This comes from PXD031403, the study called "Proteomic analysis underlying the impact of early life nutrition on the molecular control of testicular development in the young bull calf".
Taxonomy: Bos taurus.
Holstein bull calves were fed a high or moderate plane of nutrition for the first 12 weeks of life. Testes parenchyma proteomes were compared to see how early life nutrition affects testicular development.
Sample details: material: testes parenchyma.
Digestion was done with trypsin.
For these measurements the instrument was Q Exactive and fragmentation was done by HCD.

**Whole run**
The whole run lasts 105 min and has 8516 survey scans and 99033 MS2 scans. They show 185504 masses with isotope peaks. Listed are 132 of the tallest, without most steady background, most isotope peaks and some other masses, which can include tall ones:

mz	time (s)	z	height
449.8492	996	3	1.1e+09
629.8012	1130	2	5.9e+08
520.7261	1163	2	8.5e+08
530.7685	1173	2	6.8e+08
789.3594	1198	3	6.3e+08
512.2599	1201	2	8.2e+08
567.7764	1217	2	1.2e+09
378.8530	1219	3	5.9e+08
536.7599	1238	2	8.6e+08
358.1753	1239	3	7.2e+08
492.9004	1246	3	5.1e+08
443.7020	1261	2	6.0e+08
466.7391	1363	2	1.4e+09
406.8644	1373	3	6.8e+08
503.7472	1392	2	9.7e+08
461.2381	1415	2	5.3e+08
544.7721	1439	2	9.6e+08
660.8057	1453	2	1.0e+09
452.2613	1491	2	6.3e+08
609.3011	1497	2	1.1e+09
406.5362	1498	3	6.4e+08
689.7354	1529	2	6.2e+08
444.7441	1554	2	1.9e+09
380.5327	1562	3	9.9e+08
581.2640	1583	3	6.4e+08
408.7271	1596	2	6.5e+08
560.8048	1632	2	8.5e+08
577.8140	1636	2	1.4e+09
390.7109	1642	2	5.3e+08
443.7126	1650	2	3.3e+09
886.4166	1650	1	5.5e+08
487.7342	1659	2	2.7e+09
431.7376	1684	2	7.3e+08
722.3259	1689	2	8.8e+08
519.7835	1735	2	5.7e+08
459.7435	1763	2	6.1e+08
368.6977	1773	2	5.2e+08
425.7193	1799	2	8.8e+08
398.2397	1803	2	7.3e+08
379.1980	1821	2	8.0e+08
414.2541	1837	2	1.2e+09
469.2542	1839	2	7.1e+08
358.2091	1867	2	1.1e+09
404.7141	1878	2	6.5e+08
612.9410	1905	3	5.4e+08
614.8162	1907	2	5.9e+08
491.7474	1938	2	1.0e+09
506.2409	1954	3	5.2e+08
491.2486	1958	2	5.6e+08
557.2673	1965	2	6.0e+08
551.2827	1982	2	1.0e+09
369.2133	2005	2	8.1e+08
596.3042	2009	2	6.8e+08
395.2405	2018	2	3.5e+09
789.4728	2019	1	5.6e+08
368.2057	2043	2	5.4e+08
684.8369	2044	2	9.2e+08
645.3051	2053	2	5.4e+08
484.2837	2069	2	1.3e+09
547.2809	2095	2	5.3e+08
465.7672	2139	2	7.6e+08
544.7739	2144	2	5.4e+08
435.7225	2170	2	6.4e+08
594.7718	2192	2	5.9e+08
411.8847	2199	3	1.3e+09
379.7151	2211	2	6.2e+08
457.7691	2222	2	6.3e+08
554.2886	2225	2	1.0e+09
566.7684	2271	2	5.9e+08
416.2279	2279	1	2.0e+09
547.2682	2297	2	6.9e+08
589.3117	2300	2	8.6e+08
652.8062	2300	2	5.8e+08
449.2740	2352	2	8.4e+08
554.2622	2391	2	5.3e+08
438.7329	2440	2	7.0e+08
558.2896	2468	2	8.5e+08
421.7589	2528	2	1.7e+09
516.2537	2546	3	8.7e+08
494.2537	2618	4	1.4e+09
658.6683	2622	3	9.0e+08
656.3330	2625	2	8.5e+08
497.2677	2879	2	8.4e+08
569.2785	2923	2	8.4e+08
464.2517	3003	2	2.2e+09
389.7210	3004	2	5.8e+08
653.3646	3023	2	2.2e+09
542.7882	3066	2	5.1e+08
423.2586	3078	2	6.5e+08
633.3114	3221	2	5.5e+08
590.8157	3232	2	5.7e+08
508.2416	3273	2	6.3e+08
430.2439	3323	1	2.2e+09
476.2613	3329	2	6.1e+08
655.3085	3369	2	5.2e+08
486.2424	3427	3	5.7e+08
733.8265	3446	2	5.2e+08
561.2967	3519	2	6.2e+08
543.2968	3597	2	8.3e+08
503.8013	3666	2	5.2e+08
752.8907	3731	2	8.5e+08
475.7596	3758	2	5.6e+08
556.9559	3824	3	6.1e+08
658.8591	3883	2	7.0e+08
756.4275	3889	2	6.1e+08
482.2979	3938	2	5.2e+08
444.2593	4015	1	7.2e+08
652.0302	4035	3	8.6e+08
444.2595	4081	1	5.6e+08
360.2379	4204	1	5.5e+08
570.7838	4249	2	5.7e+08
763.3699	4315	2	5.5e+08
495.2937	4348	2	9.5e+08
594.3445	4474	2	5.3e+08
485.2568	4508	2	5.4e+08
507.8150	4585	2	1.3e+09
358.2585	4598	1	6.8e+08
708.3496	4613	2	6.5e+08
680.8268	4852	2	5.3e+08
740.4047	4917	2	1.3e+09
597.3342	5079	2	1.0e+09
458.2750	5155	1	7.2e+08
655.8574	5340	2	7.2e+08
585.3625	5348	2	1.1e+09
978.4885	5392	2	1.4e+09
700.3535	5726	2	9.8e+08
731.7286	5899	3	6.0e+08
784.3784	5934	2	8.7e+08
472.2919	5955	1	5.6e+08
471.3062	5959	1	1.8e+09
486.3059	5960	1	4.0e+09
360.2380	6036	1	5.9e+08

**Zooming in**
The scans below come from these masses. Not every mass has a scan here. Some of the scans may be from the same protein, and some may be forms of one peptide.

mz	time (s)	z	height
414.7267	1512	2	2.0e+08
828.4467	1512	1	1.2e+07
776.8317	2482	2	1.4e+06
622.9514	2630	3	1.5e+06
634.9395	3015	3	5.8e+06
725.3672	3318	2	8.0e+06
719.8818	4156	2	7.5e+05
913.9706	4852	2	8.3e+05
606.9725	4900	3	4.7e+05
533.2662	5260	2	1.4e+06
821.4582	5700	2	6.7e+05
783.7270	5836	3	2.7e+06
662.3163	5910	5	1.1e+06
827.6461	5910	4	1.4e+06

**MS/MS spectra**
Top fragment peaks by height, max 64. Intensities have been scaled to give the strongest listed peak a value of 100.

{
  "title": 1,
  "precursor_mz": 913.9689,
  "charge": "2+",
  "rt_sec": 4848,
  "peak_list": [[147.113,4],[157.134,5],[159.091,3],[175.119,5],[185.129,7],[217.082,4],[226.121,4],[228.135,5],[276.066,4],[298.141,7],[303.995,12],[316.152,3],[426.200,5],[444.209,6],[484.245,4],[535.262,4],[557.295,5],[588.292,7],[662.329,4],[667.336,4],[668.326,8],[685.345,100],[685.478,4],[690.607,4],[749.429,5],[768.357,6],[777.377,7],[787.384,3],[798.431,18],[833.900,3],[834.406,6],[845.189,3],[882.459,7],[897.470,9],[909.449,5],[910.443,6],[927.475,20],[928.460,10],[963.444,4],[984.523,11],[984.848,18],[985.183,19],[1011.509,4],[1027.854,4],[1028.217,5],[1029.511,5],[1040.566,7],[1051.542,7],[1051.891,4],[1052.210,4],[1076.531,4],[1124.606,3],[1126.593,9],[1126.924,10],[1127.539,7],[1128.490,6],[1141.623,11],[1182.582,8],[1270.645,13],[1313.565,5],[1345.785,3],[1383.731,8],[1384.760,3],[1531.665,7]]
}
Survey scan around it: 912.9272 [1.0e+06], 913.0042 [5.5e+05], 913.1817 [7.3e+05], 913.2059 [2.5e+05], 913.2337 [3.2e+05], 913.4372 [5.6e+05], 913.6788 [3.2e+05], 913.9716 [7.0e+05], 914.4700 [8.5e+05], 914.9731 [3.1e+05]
Call: DTVQLETLELPPGC[+57.0215]VR
Reliability: 0.99
Source protein: Peptidyl-prolyl cis-trans isomerase FKBP10 (FKBP10, Q2HJ89)
Ion assignments: y1 175.119; b2 217.082; int(VQ) 228.135; b3-H2O 298.141; b3 316.152; b4-H2O 426.200; b4 444.209; b5 557.295; y5 588.292; b6-H2O 668.326; y6 685.345; b7 787.384; y7 798.431; b8-H2O 882.459; y8-NH3 910.443; y8 927.475; b9-H2O 1011.509; b9 1029.511; y9 1040.566; y11 1270.645; y12 1383.731

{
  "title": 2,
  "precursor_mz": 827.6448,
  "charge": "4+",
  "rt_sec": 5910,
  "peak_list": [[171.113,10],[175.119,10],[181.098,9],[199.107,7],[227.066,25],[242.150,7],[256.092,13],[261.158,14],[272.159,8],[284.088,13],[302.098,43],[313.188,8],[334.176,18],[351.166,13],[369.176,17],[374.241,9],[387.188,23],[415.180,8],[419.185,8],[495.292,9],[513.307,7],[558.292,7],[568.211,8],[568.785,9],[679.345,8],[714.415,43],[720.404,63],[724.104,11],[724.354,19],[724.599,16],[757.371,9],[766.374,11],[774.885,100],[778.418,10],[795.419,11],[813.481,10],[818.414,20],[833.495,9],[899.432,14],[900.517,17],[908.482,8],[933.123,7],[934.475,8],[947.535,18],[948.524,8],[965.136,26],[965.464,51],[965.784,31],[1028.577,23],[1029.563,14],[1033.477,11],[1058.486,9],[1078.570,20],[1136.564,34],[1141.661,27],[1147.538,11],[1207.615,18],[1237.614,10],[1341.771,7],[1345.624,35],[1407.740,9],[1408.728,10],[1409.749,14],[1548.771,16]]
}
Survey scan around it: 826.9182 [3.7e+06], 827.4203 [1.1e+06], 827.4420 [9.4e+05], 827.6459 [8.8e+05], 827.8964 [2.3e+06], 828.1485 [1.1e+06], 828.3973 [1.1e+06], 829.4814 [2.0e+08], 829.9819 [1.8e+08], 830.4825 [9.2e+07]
Call: EDGLPTGYLFVWHEDPPAHLFEHMDLNK
Reliability: 0.90
Source protein: Peptidyl-prolyl cis-trans isomerase FKBP10 (FKBP10, Q2HJ89)
Ion assignments: b2-H2O 227.066; y2 261.158; b3-H2O 284.088; b3 302.098; y3 374.241; a4 387.188; b4 415.180; int(PTGYLF) 679.345; y6 757.371; y13-NH3^2 766.374; y13^2 774.885; y24^3 965.136; y16^2 965.464; y8 1033.477; y17^2 1058.486; y13 1548.771
Probable co-eluting peptide: SVFLEMNIPYSVVR [z=2] - y1 175.119; b3 334.176; y6 720.404; y7 833.495; b8 934.475; y8 947.535; y9 1078.570; y10 1207.615

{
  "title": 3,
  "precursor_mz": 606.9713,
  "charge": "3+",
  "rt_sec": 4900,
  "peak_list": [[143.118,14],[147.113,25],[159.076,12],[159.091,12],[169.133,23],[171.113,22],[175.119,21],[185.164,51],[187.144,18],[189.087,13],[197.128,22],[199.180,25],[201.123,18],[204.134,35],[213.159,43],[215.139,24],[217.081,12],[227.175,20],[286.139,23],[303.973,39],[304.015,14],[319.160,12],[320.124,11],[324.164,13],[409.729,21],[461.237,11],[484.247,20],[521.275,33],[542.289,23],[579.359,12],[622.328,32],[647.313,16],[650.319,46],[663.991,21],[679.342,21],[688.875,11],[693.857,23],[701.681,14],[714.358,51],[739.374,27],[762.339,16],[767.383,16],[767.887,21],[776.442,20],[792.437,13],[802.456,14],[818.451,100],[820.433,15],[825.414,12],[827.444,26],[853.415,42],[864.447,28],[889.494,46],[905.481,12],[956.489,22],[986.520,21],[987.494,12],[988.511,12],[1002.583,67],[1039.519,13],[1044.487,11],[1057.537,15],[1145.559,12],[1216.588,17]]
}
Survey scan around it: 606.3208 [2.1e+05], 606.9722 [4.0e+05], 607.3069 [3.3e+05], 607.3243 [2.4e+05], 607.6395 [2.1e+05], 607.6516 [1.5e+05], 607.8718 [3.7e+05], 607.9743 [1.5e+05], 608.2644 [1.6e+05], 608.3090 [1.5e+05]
Call: IGDFGLATDHLAFAADGK
Reliability: 0.99
Source protein: eIF-2-alpha kinase GCN2 (EIF2AK4, E1BAL6)
Ion assignments: a2 143.118; y1 147.113; b2 171.113; y2 204.134; b3 286.139; y3 319.160; y5 461.237; y7 679.342; y14^2 693.857; y15^2 767.383; y15^2 M+1 767.887; y8 792.437; y17^2 853.415; y11 1145.559; y12 1216.588

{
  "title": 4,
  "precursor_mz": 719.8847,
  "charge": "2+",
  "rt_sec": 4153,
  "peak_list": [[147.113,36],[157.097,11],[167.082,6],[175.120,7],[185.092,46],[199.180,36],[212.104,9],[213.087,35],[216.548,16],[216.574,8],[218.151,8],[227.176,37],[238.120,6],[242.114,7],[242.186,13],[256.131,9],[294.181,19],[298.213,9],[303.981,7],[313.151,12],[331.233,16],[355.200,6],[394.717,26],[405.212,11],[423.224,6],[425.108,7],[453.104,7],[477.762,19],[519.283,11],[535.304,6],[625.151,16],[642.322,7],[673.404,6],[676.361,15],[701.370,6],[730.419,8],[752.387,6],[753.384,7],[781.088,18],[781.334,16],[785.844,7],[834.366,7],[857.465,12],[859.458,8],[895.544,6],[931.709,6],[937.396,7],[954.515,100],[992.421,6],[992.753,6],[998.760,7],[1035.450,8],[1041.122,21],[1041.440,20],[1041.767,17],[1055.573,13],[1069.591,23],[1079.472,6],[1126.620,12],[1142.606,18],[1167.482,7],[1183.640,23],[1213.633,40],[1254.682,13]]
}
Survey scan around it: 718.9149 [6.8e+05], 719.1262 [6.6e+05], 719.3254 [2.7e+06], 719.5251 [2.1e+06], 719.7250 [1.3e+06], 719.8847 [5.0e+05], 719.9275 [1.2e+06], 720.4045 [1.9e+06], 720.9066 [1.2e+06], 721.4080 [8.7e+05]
Call: SPAGGPLEDVVIER
Reliability: 0.90
Source protein: Peptidyl-prolyl cis-trans isomerase FKBP10 (FKBP10, Q2HJ89)
Ion assignments: a2 157.097; b2-H2O 167.082; y1 175.120; b2 185.092; int(GGP) 212.104; b3-H2O 238.120; b3 256.131; b4 313.151; y8-H2O^2 477.762; y9^2 535.304; y13^2 676.361; y6 730.419; y7 859.458; y8-H2O 954.515; y9 1069.591; y10 1126.620; y11 1183.640; y12 1254.682

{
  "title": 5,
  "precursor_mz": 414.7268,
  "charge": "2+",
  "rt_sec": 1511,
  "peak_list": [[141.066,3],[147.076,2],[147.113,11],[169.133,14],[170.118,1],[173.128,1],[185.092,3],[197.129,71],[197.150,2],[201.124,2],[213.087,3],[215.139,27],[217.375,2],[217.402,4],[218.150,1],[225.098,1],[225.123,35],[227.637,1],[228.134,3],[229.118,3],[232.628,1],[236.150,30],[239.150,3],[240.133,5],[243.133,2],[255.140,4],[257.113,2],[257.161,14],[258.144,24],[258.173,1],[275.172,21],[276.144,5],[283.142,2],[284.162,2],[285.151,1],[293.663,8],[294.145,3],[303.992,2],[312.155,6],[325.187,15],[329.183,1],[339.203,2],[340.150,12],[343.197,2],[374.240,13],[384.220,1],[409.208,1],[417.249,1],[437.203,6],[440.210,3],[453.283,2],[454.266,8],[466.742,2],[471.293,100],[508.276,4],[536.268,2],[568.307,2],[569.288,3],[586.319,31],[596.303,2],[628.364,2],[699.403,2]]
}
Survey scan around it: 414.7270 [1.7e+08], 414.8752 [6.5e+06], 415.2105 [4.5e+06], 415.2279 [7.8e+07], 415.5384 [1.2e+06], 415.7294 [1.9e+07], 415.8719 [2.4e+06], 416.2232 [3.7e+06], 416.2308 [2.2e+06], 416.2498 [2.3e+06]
Call: ELDPVQK
Reliability: 0.99
Source protein: ATP synthase peripheral stalk subunit F6, mitochondrial (ATP5PF, P02721)
Ion assignments: y1 147.113; int(PV-CO) 169.133; int(DP-CO) 185.092; int(PV) 197.129; int(LD-CO) 201.124; int(DP) 213.087; a2 215.139; b2-H2O 225.123; y4-NH3^2 227.637; int(VQ) 228.134; int(LD) 229.118; y4^2 236.150; b2 243.133; y2-H2O 257.161; y2-NH3 258.144; y2 275.172; y5-NH3^2 285.151; y5^2 293.663; int(DPV) 312.155; int(PVQ) 325.187; b3-H2O 340.150; y3 374.240; b4-H2O 437.203; int(DPVQ) 440.210; y4-H2O 453.283; y4-NH3 454.266; y4 471.293; b5-H2O 536.268; y5-H2O 568.307; y5-NH3 569.288; y5 586.319; y6 699.403

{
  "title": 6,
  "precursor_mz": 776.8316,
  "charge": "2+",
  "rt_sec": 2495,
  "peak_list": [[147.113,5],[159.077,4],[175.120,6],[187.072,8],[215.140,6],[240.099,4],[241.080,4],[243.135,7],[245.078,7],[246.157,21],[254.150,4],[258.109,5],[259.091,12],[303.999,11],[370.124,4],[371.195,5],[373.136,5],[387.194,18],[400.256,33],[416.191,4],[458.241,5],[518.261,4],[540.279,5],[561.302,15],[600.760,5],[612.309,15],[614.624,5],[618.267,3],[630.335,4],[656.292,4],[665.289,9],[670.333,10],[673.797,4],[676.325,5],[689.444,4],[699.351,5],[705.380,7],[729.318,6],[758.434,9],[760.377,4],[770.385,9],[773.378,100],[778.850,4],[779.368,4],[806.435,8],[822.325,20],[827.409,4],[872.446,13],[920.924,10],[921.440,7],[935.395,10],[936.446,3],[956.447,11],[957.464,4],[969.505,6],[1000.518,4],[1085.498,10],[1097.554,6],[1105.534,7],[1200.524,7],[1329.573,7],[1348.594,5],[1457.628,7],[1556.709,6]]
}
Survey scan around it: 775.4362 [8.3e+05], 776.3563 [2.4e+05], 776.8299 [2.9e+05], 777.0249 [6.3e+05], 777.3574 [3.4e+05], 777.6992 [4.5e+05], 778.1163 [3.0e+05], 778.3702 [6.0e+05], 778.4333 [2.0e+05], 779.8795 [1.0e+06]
Call: GM[+15.9949]DQGLLGM[+15.9949]C[+57.0215]PGER
Reliability: 0.90
Source protein: Peptidyl-prolyl cis-trans isomerase FKBP10 (FKBP10, Q2HJ89)
Ion assignments: y1 175.120; y4 458.241; b6 618.267; y7 822.325; b9 935.395; y10 1105.534; y12 1348.594
Probable co-eluting peptide: SGDRPVSAGEEDEQVPDSIDAR [z=3] - y2 246.157; b4 416.191; y5 561.302; b6 612.309; y6 676.325; b8 770.385; y7 773.378; b9 827.409; y8 872.446; b10 956.447; b12 1200.524; b14 1457.628

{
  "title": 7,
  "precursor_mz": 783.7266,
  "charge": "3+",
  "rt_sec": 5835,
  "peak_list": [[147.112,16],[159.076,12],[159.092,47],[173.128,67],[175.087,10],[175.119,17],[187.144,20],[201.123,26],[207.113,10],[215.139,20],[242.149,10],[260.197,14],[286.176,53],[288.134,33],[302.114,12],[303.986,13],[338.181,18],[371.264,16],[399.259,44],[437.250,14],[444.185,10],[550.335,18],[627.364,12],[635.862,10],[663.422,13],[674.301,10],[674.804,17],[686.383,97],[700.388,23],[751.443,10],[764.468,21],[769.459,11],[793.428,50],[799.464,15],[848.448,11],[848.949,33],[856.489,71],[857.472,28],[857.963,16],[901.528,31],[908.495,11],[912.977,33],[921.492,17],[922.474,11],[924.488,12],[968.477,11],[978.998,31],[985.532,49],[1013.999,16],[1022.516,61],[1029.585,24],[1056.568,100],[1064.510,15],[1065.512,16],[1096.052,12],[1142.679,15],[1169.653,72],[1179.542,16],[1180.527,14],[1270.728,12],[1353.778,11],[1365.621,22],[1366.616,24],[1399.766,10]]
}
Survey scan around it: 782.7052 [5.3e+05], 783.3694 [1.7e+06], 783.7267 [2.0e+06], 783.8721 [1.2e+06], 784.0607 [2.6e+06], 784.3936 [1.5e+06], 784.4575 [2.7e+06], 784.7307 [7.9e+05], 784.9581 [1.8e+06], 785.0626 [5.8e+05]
Call: GTFSDQQWEQLQHTLLVYR
Reliability: 0.99
Source protein: CD1D antigen, d polypeptide (CD1D, A1L565)
Ion assignments: b2 159.076; imm. W 159.092; y1 175.119; b3-H2O 288.134; y2 338.181; y3 437.250; int(QWE) 444.185; y4 550.335; y10^2 635.862; y5 663.422; y11^2 700.388; y6 764.468; y12^2 793.428; y13-H2O^2 848.448; y13-NH3^2 848.949; y7 901.528; y14-NH3^2 912.977; y14^2 921.492; y15^2 978.998; y16-NH3^2 1013.999; y16^2 1022.516; y8 1029.585; y17^2 1096.052; y9 1142.679; y10 1270.728; y11 1399.766
Probable co-eluting peptide: TIAIIAEGIPEALTR [z=2] - b2 215.139; b3 286.176; b4 399.259; y6 686.383; y7 799.464; y8 856.489; y9 985.532; y10 1056.568; y11 1169.653; y13 1353.778

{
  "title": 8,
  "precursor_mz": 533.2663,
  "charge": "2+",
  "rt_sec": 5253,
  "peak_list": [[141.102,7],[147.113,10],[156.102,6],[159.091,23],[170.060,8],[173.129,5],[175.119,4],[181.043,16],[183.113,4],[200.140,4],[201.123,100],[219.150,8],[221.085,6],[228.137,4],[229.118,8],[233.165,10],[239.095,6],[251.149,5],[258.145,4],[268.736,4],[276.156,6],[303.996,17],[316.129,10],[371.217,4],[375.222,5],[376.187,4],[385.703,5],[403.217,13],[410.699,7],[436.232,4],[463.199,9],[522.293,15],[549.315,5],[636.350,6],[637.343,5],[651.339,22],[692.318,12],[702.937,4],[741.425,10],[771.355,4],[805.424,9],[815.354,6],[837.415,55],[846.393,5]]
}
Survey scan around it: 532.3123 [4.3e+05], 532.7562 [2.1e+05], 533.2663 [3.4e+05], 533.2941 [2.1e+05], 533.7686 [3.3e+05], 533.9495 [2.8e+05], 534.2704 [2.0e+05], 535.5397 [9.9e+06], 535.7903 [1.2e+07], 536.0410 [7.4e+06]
Call: DIWEFVEK
Reliability: 0.99
Source protein: CD1D antigen, d polypeptide (CD1D, A1L565)
Ion assignments: y1 147.113; imm. W 159.091; a2 201.123; b2 229.118; y2-H2O 258.145; y2 276.156; int(WE) 316.129; y3 375.222; int(EFV) 376.187; y6-NH3^2 410.699; int(WEF) 463.199; y4 522.293; y5 651.339; y6 837.415

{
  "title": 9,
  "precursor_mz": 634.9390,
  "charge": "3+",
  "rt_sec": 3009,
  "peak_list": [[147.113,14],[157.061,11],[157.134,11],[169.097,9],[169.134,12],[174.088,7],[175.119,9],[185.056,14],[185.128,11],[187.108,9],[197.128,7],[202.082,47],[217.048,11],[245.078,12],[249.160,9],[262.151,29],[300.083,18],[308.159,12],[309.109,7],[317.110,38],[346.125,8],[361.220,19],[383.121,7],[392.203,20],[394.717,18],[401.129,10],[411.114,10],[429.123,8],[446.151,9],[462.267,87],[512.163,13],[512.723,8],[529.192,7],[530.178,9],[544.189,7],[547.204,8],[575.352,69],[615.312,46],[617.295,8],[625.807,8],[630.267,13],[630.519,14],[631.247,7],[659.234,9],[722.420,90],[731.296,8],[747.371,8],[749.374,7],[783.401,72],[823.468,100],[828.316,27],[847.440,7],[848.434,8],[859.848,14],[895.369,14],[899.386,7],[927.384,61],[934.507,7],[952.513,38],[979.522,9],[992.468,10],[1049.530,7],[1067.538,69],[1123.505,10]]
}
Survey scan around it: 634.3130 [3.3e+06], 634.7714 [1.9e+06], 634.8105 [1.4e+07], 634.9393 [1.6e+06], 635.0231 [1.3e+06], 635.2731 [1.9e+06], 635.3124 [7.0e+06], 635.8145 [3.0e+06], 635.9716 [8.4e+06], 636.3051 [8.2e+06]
Call: no peptide assigned
Several fragments fit a peptide of similar m/z: SNDETFITVSR [z=2] - y1 175.119; b2 202.082; y2 262.151; b3 317.110; y3 361.220; b4 446.151; y4 462.267; y5 575.352; y6 722.420; y7 823.468; y8 952.513; y9 1067.538

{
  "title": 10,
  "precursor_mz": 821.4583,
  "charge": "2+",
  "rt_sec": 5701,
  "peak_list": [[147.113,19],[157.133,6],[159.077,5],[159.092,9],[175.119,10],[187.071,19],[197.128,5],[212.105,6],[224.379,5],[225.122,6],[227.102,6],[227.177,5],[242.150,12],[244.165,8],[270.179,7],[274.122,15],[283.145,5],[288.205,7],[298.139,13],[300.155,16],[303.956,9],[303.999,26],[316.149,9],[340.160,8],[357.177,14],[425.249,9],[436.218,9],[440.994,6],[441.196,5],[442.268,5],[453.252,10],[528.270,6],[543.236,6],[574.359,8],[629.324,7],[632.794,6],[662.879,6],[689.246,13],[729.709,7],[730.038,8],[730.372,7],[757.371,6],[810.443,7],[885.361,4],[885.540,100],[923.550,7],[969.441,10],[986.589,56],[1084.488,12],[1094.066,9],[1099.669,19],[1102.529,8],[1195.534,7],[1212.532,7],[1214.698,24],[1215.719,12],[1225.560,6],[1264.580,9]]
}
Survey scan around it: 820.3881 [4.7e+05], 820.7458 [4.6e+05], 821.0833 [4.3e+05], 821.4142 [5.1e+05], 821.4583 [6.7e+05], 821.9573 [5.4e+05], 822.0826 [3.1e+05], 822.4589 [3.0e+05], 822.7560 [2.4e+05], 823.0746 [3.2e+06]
Call: GELQDLTPTINSLIK
Reliability: 0.99
Source protein: eIF-2-alpha kinase GCN2 (EIF2AK4, E1BAL6)
Ion assignments: y1 147.113; a2 159.077; b2 187.071; int(LI) 227.177; int(LQ) 242.150; b3 300.155; int(LQD) 357.177; b5 543.236; y5 574.359; y12-H2O^2 662.879; b7 757.371; y8 885.540; y9 986.589; y10 1099.669; y11 1214.698

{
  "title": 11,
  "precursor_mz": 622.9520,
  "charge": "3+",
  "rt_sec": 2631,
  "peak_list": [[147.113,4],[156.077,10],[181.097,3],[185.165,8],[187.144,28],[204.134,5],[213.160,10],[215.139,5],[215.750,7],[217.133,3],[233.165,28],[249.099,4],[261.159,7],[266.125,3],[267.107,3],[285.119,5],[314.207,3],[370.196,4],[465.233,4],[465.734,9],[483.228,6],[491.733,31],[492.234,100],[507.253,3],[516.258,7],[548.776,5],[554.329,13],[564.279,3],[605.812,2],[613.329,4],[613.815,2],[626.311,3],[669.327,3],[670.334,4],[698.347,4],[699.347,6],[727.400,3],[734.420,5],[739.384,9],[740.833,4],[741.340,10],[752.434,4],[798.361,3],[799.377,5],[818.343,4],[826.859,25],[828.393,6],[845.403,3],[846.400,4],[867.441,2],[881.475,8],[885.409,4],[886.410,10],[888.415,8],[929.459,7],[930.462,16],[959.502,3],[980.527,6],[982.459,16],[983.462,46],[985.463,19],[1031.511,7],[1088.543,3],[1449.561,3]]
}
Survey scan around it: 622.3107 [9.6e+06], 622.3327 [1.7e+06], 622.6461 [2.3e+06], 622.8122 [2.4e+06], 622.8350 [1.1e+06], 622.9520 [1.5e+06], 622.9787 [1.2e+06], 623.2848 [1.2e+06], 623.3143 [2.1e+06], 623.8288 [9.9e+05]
Call: TIGDMFQNQDRNQDGK
Reliability: 0.90
Source protein: Peptidyl-prolyl cis-trans isomerase FKBP10 (FKBP10, Q2HJ89)
Ion assignments: y1 147.113; a2 187.144; y2 204.134; b2 215.139; y6-H2O 699.347; y12^2 740.833; y14-NH3^2 818.343; y14^2 826.859

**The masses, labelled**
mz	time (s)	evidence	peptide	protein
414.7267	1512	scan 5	ELDPVQK	ATP5PF
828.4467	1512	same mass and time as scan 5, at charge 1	ELDPVQK	ATP5PF
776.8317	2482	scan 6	GM[+15.9949]DQGLLGM[+15.9949]C[+57.0215]PGER	FKBP10
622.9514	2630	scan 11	TIGDMFQNQDRNQDGK	FKBP10
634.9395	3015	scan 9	unknown	-
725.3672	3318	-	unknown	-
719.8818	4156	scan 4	SPAGGPLEDVVIER	FKBP10
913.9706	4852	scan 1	DTVQLETLELPPGC[+57.0215]VR	FKBP10
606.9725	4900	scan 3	IGDFGLATDHLAFAADGK	EIF2AK4
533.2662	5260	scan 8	DIWEFVEK	CD1D
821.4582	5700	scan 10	GELQDLTPTINSLIK	EIF2AK4
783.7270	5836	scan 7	GTFSDQQWEQLQHTLLVYR	CD1D
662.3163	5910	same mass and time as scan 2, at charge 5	EDGLPTGYLFVWHEDPPAHLFEHMDLNK	FKBP10
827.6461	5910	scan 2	EDGLPTGYLFVWHEDPPAHLFEHMDLNK	FKBP10

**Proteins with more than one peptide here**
- Scans 1, 2, 4, 6 and 11: 5 peptides of Peptidyl-prolyl cis-trans isomerase FKBP10 (FKBP10, Q2HJ89). These scans cover residues 36-49, 214-227, 267-282, 487-514 and 547-562 of its 583 residues.
- Scans 3 and 10: 2 peptides of eIF-2-alpha kinase GCN2 (EIF2AK4, E1BAL6). These scans cover residues 863-880 and 1265-1279 of its 1649 residues.
- Scans 7 and 8: 2 peptides of CD1D antigen, d polypeptide (CD1D, A1L565). These scans cover residues 184-202 and 208-215 of its 445 residues.